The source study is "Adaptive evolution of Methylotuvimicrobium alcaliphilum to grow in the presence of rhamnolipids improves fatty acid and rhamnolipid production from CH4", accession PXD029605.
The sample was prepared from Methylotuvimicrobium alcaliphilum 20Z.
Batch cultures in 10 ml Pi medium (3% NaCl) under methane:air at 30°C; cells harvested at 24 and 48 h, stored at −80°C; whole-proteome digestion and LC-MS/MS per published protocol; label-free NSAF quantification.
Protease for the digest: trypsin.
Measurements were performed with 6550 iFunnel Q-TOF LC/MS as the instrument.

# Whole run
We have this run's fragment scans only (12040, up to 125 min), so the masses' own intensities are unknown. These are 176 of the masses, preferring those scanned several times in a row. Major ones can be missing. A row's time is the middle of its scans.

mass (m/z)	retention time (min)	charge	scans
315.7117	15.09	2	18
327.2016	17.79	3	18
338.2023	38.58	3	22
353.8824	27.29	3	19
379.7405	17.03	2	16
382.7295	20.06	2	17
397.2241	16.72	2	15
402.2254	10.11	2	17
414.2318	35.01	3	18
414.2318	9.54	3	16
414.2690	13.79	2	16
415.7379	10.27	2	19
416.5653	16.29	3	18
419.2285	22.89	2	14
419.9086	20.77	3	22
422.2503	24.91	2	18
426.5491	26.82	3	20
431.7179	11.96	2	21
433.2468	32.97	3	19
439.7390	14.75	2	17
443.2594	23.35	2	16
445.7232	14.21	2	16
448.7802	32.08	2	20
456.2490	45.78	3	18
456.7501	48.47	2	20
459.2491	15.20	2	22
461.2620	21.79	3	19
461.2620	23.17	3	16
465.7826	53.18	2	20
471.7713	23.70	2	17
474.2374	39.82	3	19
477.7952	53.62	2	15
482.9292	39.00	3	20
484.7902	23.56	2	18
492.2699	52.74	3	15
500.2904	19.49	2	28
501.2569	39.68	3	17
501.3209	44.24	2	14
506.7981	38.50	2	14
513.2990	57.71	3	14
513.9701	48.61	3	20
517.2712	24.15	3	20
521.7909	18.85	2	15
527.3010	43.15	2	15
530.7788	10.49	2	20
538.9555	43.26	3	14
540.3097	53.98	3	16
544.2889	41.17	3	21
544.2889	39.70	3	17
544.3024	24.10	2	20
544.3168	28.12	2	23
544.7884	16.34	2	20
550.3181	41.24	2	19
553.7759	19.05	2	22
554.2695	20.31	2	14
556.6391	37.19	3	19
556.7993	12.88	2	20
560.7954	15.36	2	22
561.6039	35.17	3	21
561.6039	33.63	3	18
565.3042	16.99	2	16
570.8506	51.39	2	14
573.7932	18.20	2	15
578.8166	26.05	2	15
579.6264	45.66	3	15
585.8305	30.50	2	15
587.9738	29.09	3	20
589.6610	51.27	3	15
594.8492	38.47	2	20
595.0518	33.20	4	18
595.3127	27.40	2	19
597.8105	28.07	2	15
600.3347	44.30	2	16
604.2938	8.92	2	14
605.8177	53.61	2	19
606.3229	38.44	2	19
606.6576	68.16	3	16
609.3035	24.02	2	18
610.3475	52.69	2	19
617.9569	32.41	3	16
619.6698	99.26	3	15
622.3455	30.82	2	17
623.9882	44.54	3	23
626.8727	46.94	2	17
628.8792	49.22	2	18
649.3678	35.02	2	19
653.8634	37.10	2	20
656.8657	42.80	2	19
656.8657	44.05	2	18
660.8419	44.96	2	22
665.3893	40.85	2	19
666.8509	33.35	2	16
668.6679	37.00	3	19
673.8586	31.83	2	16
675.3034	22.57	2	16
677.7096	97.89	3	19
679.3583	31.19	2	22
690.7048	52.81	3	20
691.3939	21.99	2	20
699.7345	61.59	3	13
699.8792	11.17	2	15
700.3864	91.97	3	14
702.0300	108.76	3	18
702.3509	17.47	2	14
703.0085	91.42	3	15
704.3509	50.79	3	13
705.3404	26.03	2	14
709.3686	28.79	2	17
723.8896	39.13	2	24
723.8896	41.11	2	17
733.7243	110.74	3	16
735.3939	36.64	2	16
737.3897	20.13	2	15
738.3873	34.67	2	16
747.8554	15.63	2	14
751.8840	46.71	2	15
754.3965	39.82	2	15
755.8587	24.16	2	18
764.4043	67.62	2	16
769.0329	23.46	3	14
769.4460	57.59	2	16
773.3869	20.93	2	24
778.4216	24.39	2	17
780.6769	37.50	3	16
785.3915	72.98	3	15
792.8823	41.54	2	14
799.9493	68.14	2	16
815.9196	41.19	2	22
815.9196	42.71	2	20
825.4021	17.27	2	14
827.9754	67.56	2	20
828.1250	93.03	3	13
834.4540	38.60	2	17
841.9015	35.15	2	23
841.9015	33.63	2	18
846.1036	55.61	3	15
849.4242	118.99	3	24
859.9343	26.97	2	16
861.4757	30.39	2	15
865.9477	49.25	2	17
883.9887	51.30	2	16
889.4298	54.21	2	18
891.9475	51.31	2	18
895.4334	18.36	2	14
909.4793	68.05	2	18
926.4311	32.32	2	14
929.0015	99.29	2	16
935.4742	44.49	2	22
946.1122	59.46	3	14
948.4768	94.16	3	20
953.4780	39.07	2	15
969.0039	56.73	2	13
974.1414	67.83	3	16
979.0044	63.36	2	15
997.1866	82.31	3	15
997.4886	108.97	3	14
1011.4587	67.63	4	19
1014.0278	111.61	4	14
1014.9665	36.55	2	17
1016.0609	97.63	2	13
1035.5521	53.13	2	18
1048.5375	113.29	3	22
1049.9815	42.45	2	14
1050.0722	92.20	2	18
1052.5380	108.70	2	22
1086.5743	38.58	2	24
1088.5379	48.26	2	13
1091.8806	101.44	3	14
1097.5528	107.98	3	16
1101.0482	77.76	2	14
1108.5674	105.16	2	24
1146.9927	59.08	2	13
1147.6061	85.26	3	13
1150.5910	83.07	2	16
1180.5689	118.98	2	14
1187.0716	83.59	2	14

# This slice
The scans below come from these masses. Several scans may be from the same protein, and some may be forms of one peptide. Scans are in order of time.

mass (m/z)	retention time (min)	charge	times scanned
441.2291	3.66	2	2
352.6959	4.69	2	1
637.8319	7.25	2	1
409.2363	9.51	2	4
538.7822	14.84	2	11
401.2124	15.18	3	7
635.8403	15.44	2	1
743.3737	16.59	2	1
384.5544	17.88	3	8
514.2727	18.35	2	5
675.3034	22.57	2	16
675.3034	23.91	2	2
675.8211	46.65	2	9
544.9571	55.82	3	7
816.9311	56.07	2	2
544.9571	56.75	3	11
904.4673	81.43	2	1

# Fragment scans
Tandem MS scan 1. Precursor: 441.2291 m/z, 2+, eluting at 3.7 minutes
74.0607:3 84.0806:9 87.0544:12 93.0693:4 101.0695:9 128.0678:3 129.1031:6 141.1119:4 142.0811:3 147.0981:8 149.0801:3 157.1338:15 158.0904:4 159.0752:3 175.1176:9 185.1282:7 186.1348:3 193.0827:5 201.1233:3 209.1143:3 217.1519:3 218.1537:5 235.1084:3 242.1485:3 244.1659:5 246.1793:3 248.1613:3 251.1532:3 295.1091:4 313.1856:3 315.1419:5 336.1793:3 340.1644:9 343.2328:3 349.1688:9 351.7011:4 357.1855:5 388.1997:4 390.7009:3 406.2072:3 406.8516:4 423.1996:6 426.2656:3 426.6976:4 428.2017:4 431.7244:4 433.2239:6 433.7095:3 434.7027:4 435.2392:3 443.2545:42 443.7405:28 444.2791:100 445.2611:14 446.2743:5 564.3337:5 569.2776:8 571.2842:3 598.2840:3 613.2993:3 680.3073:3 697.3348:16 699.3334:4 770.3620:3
Peaks accounted for: 697.3348 y6; 157.1338 a2; 101.0695 immonium Q; 349.1688 y6^2; 175.1176 y1; 340.1644 y6-H2O^2; 569.2776 y5; 185.1282 b2; 158.0904 y1-NH3; 680.3073 y6-NH3; 313.1856 b3
Sequence: AIQAAHDR
ID confidence: 0.90
Next best: none in contention
Protein: Pyrroline-5-carboxylate reductase (proC, G4SUL1)

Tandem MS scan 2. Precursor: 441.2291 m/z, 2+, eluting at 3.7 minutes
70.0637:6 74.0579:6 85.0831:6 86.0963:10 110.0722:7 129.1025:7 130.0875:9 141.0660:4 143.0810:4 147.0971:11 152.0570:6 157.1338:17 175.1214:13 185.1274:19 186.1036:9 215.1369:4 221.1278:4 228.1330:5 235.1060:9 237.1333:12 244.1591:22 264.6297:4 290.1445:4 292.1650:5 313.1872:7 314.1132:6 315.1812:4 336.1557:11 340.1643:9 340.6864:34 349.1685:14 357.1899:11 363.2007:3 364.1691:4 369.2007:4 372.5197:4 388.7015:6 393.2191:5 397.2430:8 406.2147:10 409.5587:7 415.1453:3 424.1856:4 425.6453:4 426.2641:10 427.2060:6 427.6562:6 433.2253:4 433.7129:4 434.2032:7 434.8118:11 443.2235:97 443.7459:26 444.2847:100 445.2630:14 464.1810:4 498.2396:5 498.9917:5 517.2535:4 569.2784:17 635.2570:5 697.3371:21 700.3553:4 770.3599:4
The same precursor as scan 1 and at about the same time. The peaks in common include that scan's b2, b3, y1, y5, y6 and y6^2.
Peaks accounted for: 697.3371 y6; 185.1274 b2; 569.2784 y5; 157.1338 a2; 349.1685 y6^2; 175.1214 y1; 86.0963 immonium L/I; 340.1643 y6-H2O^2; 110.0722 immonium H; 313.1872 b3; 427.2060 y3; 498.2396 y4; 290.1445 y2
Sequence: AIQAAHDR
ID confidence: 0.99
Next best: none in contention
Protein: Pyrroline-5-carboxylate reductase (proC, G4SUL1)

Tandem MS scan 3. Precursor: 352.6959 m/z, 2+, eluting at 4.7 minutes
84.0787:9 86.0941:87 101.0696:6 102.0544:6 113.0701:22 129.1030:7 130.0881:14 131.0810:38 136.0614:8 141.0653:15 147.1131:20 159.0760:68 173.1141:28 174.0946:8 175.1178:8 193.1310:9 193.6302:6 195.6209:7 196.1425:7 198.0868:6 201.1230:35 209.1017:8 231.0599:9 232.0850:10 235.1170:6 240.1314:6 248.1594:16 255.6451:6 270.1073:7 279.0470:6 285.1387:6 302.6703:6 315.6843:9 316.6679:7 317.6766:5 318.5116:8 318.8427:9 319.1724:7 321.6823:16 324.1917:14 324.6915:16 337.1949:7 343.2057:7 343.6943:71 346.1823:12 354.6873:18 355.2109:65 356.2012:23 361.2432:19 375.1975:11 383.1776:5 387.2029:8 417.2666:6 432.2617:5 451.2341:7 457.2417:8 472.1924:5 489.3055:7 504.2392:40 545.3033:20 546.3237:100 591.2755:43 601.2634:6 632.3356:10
Peaks accounted for: 546.3237 y5; 86.0941 immonium L/I; 343.6943 prec-H2O^2; 159.0760 b2; 131.0810 a2; 147.1131 y1; 361.2432 y3; 248.1594 y2; 141.0653 b2-H2O; 324.1917 y6^2; 130.0881 y1-NH3; 457.2417 b5; 489.3055 y4; 129.1030 y1-H2O; 101.0696 immonium Q; 198.0868 b3-H2O
Sequence: GTGQLTK
ID confidence: 0.90
Next best: none in contention
Protein: Large ribosomal subunit protein uL29 (rpmC, G4STL0)

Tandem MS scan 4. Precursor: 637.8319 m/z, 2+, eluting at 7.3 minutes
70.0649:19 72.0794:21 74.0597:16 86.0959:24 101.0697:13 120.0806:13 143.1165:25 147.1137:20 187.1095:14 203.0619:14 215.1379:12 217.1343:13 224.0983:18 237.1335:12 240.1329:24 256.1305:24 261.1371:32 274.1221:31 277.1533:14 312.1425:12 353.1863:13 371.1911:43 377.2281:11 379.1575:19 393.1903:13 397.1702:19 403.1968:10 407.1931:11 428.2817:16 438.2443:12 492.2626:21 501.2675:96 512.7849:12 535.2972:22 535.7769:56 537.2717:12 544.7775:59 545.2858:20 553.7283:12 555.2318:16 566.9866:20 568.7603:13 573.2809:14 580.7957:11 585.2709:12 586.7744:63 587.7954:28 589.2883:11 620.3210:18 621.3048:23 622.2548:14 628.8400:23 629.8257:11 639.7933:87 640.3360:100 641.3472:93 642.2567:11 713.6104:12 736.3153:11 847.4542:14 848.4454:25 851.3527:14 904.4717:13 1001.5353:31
Peaks accounted for: 501.2675 y10^2; 544.7775 y11^2; 535.7769 y11-H2O^2; 371.1911 b4; 1001.5353 y10; 86.0959 immonium L/I; 256.1305 b3-H2O; 628.8400 prec-H2O^2; 492.2626 y10-H2O^2; 72.0794 immonium V; 147.1137 y1; 70.0649 immonium P; 74.0597 immonium T; 187.1095 b2; 847.4542 y8; 353.1863 b4-H2O; 101.0697 immonium Q; 904.4717 y9
Sequence: VSSPGGTTEQAIK
ID confidence: 0.90
Next best: none in contention
Protein: Pyrroline-5-carboxylate reductase (proC, G4SUL1)

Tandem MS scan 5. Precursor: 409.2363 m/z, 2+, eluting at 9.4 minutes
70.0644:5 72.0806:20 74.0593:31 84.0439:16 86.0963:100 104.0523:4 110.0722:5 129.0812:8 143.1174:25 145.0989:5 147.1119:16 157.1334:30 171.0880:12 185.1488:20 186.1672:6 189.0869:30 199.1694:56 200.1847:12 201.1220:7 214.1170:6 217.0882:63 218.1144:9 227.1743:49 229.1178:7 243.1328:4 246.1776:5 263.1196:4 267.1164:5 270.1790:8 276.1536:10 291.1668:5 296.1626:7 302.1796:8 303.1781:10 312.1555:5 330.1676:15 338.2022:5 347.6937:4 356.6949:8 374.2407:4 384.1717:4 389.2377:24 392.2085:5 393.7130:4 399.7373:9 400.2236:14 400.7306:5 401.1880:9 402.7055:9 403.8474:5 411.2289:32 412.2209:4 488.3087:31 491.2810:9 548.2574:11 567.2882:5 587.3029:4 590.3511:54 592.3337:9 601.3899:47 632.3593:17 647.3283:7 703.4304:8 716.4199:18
Peaks accounted for: 86.0963 immonium L/I; 601.3899 y5; 411.2289 b4-H2O; 488.3087 y4; 74.0593 a1; 189.0869 a2; 389.2377 y3; 72.0806 immonium V; 716.4199 y6; 147.1119 y1; 84.0439 immonium E-H2O; 330.1676 b3; 400.2236 prec-H2O^2; 276.1536 y2; 400.7306 prec-NH3^2; 312.1555 b3-H2O
Sequence: TDIVIEK
ID confidence: 0.99
Next best: none in contention
Protein: Peptidyl-prolyl cis-trans isomerase (ppiA, G4SV58)

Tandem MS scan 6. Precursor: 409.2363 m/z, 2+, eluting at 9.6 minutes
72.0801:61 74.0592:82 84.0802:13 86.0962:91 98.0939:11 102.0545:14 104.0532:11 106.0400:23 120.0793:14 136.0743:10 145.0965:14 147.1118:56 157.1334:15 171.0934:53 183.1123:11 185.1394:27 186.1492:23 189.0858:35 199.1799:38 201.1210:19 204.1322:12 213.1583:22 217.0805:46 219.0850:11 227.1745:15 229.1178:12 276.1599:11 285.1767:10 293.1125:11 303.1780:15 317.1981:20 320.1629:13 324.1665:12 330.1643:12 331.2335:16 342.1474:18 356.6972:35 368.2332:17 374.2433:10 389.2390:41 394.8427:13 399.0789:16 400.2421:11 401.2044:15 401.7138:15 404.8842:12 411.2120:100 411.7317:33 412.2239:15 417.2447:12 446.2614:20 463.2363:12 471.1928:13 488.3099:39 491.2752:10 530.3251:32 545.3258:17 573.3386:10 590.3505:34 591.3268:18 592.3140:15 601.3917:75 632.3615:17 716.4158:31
The same precursor as scan 5 and at about the same time. The peaks in common include that scan's b3, y1, y2, y3, y4, y5 and y6.
Peaks accounted for: 86.0962 immonium L/I; 74.0592 a1; 601.3917 y5; 72.0801 immonium V; 147.1118 y1; 217.0805 b2; 389.2390 y3; 488.3099 y4; 189.0858 a2; 716.4158 y6; 102.0545 immonium E; 84.0802 immonium K-NH3; 330.1643 b3; 276.1599 y2
Sequence: TDIVIEK
ID confidence: 0.99
Next best: none in contention
Protein: Peptidyl-prolyl cis-trans isomerase (ppiA, G4SV58)

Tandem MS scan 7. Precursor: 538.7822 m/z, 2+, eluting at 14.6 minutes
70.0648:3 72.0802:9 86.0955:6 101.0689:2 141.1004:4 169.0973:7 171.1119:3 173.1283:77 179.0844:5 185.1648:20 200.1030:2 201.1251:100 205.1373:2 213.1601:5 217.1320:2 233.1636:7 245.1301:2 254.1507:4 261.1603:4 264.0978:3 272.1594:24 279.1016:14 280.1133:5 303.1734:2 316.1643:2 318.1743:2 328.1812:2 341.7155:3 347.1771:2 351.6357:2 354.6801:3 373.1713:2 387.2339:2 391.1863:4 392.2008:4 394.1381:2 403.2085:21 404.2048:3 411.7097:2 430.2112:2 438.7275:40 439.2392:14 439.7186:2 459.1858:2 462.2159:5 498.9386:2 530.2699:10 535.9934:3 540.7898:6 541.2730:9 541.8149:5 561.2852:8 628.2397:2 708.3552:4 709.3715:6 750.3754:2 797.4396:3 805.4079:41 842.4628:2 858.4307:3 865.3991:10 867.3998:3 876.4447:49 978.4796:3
Peaks accounted for: none made
Sequence: unknown

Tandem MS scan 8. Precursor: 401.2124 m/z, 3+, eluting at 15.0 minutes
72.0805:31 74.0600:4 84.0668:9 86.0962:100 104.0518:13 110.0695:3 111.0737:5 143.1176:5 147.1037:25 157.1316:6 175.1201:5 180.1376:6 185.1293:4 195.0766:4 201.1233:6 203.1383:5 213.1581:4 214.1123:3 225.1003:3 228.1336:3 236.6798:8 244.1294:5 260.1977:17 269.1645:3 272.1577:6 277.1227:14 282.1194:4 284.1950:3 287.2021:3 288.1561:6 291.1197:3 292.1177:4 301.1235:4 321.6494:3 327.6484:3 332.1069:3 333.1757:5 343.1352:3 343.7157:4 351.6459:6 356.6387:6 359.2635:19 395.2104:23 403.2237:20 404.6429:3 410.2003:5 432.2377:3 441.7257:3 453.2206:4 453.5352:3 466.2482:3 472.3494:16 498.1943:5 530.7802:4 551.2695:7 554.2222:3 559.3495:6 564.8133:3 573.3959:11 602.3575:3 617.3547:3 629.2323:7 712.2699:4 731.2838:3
Peaks accounted for: 86.0962 immonium L/I; 72.0805 immonium V; 395.2104 prec-H2O^3; 359.2635 y3; 260.1977 y2; 472.3494 y4; 104.0518 immonium M; 573.3959 y5; 236.6798 y4^2; 629.2323 b6; 356.6387 b7-H2O^2; 180.1376 y3^2; 498.1943 b5; 712.2699 b7-H2O; 74.0600 y1^2; 282.1194 b3; 213.1581 int IV; 343.7157 y6-H2O^2; 110.0695 immonium H; 287.2021 y5^2; 225.1003 int SH
Sequence: GSHSEMTIVLK
ID confidence: 0.99
Next best: none in contention
Protein: Small ribosomal subunit protein uS8 (rpsH, G4STK4)

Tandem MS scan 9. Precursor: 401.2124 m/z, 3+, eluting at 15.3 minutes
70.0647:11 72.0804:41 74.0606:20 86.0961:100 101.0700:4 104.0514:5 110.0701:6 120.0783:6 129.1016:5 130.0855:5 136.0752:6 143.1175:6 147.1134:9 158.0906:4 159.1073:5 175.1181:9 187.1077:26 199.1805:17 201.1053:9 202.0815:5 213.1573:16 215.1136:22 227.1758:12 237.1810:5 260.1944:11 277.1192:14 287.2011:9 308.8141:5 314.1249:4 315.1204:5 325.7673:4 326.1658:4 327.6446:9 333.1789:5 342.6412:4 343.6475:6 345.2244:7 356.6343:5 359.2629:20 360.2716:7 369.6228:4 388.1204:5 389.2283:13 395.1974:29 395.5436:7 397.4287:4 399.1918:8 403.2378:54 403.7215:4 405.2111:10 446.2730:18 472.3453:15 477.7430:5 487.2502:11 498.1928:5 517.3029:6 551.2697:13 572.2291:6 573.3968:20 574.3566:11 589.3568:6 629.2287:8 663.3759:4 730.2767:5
The same precursor as scan 8 and at about the same time. Recurring here: that scan's b5, b6, y1^2, y2, y3, y4, y5 and y5^2.
Peaks accounted for: 86.0961 immonium L/I; 72.0804 immonium V; 573.3968 y5; 359.2629 y3; 74.0606 y1^2; 472.3453 y4; 260.1944 y2; 287.2011 y5^2; 147.1134 y1; 629.2287 b6; 395.5436 prec-NH3^3; 110.0701 immonium H; 498.1928 b5; 356.6343 b7-H2O^2; 129.1016 y1-H2O; 730.2767 b7; 315.1204 b6^2; 130.0855 y1-NH3; 104.0514 immonium M
Sequence: GSHSEMTIVLK
ID confidence: 0.99
Next best: none in contention
Protein: Small ribosomal subunit protein uS8 (rpsH, G4STK4)

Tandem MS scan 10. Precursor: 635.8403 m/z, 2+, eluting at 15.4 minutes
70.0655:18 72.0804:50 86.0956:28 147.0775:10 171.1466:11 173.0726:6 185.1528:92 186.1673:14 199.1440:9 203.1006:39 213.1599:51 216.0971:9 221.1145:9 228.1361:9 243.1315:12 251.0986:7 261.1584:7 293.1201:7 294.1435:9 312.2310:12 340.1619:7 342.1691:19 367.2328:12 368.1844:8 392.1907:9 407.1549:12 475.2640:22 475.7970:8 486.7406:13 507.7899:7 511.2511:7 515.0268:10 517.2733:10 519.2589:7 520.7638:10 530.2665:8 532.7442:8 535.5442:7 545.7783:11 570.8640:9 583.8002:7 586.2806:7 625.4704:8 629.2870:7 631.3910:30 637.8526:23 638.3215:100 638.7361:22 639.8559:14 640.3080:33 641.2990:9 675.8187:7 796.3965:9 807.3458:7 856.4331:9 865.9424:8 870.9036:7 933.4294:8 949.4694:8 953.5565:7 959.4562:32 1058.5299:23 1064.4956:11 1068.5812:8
Peaks accounted for: 213.1599 b2; 72.0804 immonium V; 203.1006 y2; 959.4562 y8; 631.3910 b5; 86.0956 immonium L/I; 1058.5299 y9; 70.0655 immonium P; 312.2310 b3; 520.7638 y9-H2O^2; 796.3965 y7; 1068.5812 b9; 953.5565 b8
Sequence: LVVYRPPQDPS
ID confidence: 0.99
Next best: none in contention
Protein: Cobalamin biosynthesis protein (cbiG, G4SYL6)

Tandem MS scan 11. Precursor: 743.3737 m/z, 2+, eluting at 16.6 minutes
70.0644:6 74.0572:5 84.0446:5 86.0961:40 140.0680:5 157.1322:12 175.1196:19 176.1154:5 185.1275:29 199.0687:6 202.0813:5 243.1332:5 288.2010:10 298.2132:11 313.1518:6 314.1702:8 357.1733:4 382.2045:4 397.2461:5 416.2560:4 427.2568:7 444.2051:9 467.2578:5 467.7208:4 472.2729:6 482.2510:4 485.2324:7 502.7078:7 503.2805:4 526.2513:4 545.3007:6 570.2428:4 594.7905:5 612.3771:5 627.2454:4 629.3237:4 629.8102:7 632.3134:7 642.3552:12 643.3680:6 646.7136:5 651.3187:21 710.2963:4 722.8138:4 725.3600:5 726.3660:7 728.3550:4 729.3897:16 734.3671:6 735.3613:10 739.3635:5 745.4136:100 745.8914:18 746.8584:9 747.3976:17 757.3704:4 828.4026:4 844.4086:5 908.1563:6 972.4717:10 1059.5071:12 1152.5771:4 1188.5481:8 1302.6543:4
Peaks accounted for: 86.0961 immonium L/I; 185.1275 b2; 651.3187 y11^2; 175.1196 y1; 729.3897 y6; 642.3552 y5; 157.1322 a2; 1059.5071 y9; 298.2132 b3; 972.4717 y8; 288.2010 y2; 444.2051 int LESN; 1188.5481 y10; 314.1702 int ALE; 427.2568 b4; 70.0644 immonium P; 734.3671 prec-H2O^2; 545.3007 y4; 202.0813 int SN; 84.0446 immonium E-H2O; 739.3635 b7-H2O; 243.1332 int LE; 844.4086 b8; 757.3704 b7; 416.2560 y3
Sequence: IALESNESPEQLR
ID confidence: 0.99
Next best: none in contention
Protein: Pyrroline-5-carboxylate reductase (proC, G4SUL1)

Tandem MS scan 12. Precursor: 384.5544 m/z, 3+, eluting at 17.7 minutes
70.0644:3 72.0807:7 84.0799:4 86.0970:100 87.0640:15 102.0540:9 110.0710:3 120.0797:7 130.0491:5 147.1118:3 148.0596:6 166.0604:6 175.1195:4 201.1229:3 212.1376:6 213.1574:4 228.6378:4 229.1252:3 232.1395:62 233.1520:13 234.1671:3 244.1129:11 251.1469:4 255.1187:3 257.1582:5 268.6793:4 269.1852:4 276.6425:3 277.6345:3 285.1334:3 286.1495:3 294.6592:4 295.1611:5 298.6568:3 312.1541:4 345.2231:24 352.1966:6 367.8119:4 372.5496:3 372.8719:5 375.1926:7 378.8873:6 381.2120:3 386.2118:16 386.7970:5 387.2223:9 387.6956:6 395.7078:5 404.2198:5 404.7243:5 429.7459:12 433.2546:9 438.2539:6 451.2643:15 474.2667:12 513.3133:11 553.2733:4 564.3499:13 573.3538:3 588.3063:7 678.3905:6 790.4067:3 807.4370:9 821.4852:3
Peaks accounted for: 86.0970 immonium L/I; 232.1395 y2; 345.2231 y3; 451.2643 b4; 564.3499 b5; 474.2667 y4; 807.4370 b7; 433.2546 b4-H2O; 102.0540 immonium E; 72.0807 immonium V; 588.3063 y5; 352.1966 b3; 678.3905 b6; 404.7243 b7^2 M+1; 404.2198 b7^2; 395.7078 b7-NH3^2; 294.6592 y5^2; 175.1195 y1; 251.1469 b2; 213.1574 int VL; 229.1252 y4-NH3^2; 790.4067 b7-NH3; 110.0710 immonium H; 201.1229 int TV
Sequence: IHTVLNELGR
ID confidence: 0.99
Next best: none in contention
Protein: Large ribosomal subunit protein uL29 (rpmC, G4STL0)

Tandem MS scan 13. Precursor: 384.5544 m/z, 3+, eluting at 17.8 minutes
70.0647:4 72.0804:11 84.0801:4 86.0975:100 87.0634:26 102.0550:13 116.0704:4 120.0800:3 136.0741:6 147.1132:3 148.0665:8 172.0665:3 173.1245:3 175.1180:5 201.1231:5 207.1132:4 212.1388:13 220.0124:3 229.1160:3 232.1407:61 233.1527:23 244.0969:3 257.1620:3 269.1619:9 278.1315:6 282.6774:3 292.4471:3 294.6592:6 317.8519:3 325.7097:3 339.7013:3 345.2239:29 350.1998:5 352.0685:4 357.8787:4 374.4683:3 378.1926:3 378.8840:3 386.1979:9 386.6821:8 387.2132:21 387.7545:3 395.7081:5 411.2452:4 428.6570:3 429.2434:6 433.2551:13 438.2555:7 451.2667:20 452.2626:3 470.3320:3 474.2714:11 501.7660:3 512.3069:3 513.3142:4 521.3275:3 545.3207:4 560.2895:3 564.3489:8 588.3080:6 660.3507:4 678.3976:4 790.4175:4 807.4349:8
The same precursor as scan 12 and at about the same time. Shared peaks include that scan's b6, b7, y1, y2, y3, y4, y5 and y5^2.
Peaks accounted for: 86.0975 immonium L/I; 232.1407 y2; 345.2239 y3; 451.2667 b4; 433.2551 b4-H2O; 102.0550 immonium E; 474.2714 y4; 72.0804 immonium V; 564.3489 b5; 807.4349 b7; 294.6592 y5^2; 588.3080 y5; 201.1231 int TV; 175.1180 y1; 395.7081 b7-NH3^2; 790.4175 b7-NH3; 678.3976 b6; 282.6774 b5^2; 378.8840 prec-NH3^3; 339.7013 b6^2
Sequence: IHTVLNELGR
ID confidence: 0.99
Next best: none in contention
Protein: Large ribosomal subunit protein uL29 (rpmC, G4STL0)

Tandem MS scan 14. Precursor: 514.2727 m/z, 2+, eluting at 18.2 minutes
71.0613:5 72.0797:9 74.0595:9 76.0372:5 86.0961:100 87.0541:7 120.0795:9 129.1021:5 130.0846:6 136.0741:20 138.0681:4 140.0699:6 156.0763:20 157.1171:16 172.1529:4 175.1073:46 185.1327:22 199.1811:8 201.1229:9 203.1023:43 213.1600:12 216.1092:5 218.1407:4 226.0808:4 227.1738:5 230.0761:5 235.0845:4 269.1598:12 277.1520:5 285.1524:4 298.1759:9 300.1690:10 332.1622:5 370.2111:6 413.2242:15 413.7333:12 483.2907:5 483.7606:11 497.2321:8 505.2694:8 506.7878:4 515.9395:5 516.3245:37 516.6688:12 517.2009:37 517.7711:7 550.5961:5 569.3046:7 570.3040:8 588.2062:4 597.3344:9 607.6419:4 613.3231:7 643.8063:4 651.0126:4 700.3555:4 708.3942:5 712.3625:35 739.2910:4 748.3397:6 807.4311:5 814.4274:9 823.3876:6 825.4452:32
Peaks accounted for: none made
Sequence: unidentified

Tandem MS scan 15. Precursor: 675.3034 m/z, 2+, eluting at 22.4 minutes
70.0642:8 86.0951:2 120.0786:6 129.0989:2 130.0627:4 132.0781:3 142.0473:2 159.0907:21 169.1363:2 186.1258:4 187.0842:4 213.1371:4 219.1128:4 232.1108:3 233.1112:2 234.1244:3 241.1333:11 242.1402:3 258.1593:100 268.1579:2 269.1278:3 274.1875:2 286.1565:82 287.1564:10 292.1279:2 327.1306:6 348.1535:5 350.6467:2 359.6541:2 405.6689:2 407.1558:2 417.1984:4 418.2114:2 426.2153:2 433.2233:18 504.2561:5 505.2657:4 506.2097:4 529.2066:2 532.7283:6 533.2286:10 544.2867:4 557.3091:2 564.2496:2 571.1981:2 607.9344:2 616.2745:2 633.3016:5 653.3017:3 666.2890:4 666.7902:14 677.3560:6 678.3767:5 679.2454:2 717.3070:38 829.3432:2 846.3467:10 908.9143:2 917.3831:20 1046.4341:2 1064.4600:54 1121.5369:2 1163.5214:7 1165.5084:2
Peaks accounted for: 258.1593 a2; 286.1565 b2; 1064.4600 y9; 717.3070 y6; 159.0907 immonium W; 917.3831 y8; 433.2233 b3; 666.7902 prec-NH3^2; 846.3467 y7; 70.0642 immonium P; 1163.5214 y10; 327.1306 int PND; 532.7283 y9^2; 120.0786 immonium F; 348.1535 int FAE; 633.3016 b5; 504.2561 b4; 219.1128 int FA; 666.2890 prec-H2O^2; 506.2097 y4; 350.6467 y6-NH3^2; 571.1981 int PNDED; 1046.4341 y9-H2O
Sequence: WVFAEPNDEDK
ID confidence: 0.99
Next best: none in contention
Protein: Uncharacterized protein (MEALZ_0519, G4SZ67)

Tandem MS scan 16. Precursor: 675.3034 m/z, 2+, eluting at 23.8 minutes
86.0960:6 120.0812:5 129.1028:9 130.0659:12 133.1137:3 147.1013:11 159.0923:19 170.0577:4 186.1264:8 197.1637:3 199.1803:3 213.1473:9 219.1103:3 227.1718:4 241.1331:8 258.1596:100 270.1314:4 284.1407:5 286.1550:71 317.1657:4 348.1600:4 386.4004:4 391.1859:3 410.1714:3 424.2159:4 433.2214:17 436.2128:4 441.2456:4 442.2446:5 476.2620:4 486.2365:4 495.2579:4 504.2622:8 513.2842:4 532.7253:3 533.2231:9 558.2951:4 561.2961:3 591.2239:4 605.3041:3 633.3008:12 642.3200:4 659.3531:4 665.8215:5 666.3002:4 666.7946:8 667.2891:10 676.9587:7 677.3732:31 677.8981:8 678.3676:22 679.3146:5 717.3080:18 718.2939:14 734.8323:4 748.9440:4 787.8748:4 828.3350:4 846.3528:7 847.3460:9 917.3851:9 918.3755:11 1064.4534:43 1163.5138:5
The same precursor as scan 15. Shared peaks include scan 15's b4, b5, y6, y7, y8, y9, y9^2 and y10.
Peaks accounted for: 258.1596 a2; 286.1550 b2; 1064.4534 y9; 159.0923 immonium W; 717.3080 y6; 433.2214 b3; 633.3008 b5; 129.1028 y1-H2O; 917.3851 y8; 666.7946 prec-NH3^2; 504.2622 b4; 846.3528 y7; 1163.5138 y10; 120.0812 immonium F; 828.3350 y7-H2O; 476.2620 a4; 666.3002 prec-H2O^2; 605.3041 a5; 391.1859 y3; 532.7253 y9^2
Sequence: WVFAEPNDEDK
ID confidence: 0.99
Next best: none in contention
Protein: Uncharacterized protein (MEALZ_0519, G4SZ67)

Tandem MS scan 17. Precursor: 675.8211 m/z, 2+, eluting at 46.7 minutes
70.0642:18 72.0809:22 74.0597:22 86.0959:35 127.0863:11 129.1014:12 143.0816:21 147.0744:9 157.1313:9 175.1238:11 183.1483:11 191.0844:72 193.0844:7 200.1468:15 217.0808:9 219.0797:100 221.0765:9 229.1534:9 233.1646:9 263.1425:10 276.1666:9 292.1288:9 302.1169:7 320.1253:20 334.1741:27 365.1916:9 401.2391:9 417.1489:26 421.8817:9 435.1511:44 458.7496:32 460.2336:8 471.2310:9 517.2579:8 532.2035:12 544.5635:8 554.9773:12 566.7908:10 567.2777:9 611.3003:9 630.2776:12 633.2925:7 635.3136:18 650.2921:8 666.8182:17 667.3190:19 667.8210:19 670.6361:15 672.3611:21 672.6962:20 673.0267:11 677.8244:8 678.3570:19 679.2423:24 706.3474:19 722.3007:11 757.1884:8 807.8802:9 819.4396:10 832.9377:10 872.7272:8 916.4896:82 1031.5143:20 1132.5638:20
Peaks accounted for: 219.0797 b2; 916.4896 y8; 191.0844 a2; 435.1511 b4; 86.0959 immonium L/I; 458.7496 y8^2; 417.1489 b4-H2O; 74.0597 immonium T; 320.1253 b3; 1031.5143 y9; 1132.5638 y10; 706.3474 y6; 667.8210 prec-NH3^2 M+1; 667.3190 prec-NH3^2; 70.0642 immonium P; 635.3136 y5; 666.8182 prec-H2O^2; 532.2035 b5; 819.4396 y7; 566.7908 y10^2; 292.1288 a3; 217.0808 int TD; 276.1666 y2; 302.1169 b3-H2O
Sequence: SMTDPIADMLTR
ID confidence: 0.99
Next best: none in contention
Protein: Small ribosomal subunit protein uS8 (rpsH, G4STK4)

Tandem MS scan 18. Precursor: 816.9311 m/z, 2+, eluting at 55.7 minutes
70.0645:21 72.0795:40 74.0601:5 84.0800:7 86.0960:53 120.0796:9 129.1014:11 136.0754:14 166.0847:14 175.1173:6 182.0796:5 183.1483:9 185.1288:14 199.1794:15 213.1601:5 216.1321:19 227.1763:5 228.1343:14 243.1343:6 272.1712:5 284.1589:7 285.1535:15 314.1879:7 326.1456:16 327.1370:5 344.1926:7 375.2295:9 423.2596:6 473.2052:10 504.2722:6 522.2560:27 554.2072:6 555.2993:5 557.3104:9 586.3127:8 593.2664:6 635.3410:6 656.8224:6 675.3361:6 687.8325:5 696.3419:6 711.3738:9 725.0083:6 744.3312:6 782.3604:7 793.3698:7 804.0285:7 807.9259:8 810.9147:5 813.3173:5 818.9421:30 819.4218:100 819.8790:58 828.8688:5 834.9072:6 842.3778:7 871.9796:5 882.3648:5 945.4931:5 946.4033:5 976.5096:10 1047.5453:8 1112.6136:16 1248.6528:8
Peaks accounted for: 86.0960 immonium L/I; 216.1321 b2; 976.5096 y8; 375.2295 y3; 1047.5453 y9; 586.3127 b5; 807.9259 prec-H2O^2; 84.0800 immonium K-NH3; 344.1926 b3; 175.1173 y1; 504.2722 y4
Sequence: SKQELADMLLELSR
ID confidence: 0.99
Next best: none in contention
Protein: Large ribosomal subunit protein uL29 (rpmC, G4STL0)

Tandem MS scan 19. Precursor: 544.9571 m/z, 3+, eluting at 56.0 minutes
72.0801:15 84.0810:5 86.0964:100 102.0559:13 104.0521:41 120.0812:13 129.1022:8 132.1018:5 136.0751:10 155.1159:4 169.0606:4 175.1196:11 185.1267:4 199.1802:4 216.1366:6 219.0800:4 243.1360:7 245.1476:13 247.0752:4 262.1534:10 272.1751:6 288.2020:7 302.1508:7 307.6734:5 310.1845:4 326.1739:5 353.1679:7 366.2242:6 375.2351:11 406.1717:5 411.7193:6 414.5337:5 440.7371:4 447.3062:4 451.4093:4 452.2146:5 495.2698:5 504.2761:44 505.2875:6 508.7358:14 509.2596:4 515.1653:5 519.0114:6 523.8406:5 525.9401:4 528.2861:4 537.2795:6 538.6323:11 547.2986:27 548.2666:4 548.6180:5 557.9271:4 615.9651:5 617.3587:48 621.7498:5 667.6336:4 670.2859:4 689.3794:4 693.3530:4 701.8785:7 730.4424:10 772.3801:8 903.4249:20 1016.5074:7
Same neutral mass as scan 18, at another charge and at about the same time. The peaks in common include scan 18's b2, y1, y3 and y4.
Peaks accounted for: 86.0964 immonium L/I; 617.3587 y5; 504.2761 y4; 104.0521 immonium M; 903.4249 b8; 102.0559 immonium E; 175.1196 y1; 375.2351 y3; 730.4424 y6; 262.1534 y2; 772.3801 b7; 1016.5074 b9; 243.1360 int EL; 216.1366 b2; 84.0810 immonium K-NH3; 452.2146 b8^2; 185.1267 int LA; 219.0800 int DM-CO; 247.0752 int DM
Sequence: SKQELADMLLELSR
ID confidence: 0.99
Next best: none in contention
Protein: Large ribosomal subunit protein uL29 (rpmC, G4STL0)

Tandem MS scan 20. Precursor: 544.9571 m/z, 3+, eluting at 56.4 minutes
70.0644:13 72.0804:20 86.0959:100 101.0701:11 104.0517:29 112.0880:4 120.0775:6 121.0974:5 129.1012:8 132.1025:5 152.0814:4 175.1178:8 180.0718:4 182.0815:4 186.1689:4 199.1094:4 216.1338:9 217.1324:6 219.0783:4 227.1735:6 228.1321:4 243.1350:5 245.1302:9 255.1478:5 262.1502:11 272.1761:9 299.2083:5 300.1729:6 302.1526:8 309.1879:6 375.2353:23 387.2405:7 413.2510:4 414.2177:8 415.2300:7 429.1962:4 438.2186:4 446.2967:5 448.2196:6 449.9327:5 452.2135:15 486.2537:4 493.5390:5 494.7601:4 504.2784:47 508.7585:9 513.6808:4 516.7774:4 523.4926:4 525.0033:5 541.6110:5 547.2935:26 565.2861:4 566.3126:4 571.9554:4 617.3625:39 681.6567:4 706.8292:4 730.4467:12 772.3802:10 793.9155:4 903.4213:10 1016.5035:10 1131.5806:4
Same precursor as scan 19 and at about the same time. Recurring here: scan 19's b8^2, b9, y1, y2, y3, y4, y5 and y6.
Peaks accounted for: 86.0959 immonium L/I; 504.2784 y4; 617.3625 y5; 104.0517 immonium M; 375.2353 y3; 452.2135 b8^2; 730.4467 y6; 262.1502 y2; 101.0701 immonium Q; 1016.5035 b9; 903.4213 b8; 772.3802 b7; 245.1302 int ML; 508.7585 b9^2; 216.1338 b2; 175.1178 y1; 309.1879 y5^2; 227.1735 int LL; 243.1350 int EL; 199.1094 b2-NH3; 429.1962 int ELAD; 112.0880 immonium R-NH3
Sequence: SKQELADMLLELSR
ID confidence: 0.99
Next best: none in contention
Protein: Large ribosomal subunit protein uL29 (rpmC, G4STL0)

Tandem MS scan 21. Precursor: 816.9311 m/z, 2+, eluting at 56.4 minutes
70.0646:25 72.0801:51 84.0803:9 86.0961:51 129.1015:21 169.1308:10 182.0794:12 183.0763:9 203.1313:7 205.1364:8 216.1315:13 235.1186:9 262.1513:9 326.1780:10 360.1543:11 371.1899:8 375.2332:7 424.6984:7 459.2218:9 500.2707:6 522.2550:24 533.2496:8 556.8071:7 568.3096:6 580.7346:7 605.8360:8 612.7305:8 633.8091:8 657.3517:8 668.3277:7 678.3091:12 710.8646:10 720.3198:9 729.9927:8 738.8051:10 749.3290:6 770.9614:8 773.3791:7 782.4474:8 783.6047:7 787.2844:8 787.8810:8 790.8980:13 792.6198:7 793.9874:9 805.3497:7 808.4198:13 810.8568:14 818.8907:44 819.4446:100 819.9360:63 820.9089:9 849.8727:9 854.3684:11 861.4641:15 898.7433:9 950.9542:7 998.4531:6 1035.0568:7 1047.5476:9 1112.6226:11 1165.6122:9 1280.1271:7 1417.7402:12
The same precursor as scan 18. Shared peaks include that scan's b2, y3 and y9.
Peaks accounted for: 86.0961 immonium L/I; 216.1315 b2; 808.4198 prec-NH3^2; 1417.7402 y12; 326.1780 b3-H2O; 262.1513 y2; 84.0803 immonium K-NH3; 1047.5476 y9; 657.3517 b6; 375.2332 y3; 568.3096 b5-H2O
Sequence: SKQELADMLLELSR
ID confidence: 0.90
Next best: none in contention
Protein: Large ribosomal subunit protein uL29 (rpmC, G4STL0)

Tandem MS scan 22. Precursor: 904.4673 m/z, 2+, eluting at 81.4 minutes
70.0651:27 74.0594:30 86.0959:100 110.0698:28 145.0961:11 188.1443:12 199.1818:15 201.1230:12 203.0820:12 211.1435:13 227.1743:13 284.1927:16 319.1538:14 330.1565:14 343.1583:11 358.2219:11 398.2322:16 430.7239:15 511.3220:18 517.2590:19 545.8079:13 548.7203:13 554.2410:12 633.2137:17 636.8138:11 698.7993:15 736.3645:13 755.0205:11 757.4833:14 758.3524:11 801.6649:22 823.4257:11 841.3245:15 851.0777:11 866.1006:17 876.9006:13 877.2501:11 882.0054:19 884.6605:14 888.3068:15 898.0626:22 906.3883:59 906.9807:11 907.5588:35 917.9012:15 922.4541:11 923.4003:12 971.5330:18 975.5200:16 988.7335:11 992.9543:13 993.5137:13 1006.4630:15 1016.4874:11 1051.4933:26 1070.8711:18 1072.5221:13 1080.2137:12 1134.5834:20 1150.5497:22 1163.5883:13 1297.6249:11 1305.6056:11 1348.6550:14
Peaks accounted for: 86.0959 immonium L/I; 1051.4933 y9; 1150.5497 y10; 511.3220 b5; 284.1927 b3; 398.2322 b4; 199.1818 a2; 227.1743 b2; 201.1230 y2-NH3; 1297.6249 y11; 922.4541 y8
Sequence: IIGNLFVEIFDEEAAK
ID confidence: 0.90
Next best: none in contention
Protein: GMP synthase [glutamine-hydrolyzing] (guaA, G4SUI0)

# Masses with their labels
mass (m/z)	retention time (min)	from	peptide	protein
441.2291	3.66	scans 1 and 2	AIQAAHDR	proC
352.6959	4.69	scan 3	GTGQLTK	rpmC
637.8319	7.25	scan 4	VSSPGGTTEQAIK	proC
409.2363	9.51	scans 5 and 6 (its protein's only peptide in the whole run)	TDIVIEK	ppiA (rests on one peptide)
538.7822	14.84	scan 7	unassigned	-
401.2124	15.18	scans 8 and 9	GSHSEMTIVLK	rpsH
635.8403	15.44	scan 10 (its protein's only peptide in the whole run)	LVVYRPPQDPS	cbiG (rests on one peptide)
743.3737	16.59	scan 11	IALESNESPEQLR	proC
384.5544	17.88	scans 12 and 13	IHTVLNELGR	rpmC
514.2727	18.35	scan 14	unassigned	-
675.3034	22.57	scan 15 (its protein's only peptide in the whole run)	WVFAEPNDEDK	Uncharacterized protein (G4SZ67) (rests on one peptide)
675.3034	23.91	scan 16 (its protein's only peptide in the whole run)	WVFAEPNDEDK	Uncharacterized protein (G4SZ67) (rests on one peptide)
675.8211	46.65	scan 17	SMTDPIADMLTR	rpsH
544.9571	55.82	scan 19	SKQELADMLLELSR	rpmC
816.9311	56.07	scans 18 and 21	SKQELADMLLELSR	rpmC
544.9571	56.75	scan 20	SKQELADMLLELSR	rpmC
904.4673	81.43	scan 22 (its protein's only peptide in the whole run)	IIGNLFVEIFDEEAAK	guaA (rests on one peptide)

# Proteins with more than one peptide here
- Scans 1, 2, 4 and 11: 3 peptides of Pyrroline-5-carboxylate reductase (proC, G4SUL1). These scans cover residues 216-228, 231-243 and 257-264 of its 275 residues.
- Scans 3, 12, 13, 18, 19, 20 and 21: 3 peptides of Large ribosomal subunit protein uL29 (rpmC, G4STL0). These scans cover residues 10-23, 33-39 and 53-62 of its 63 residues.
- Scans 8, 9 and 17: 2 peptides of Small ribosomal subunit protein uS8 (rpsH, G4STK4). These scans cover residues 2-13 and 55-65 of its 131 residues.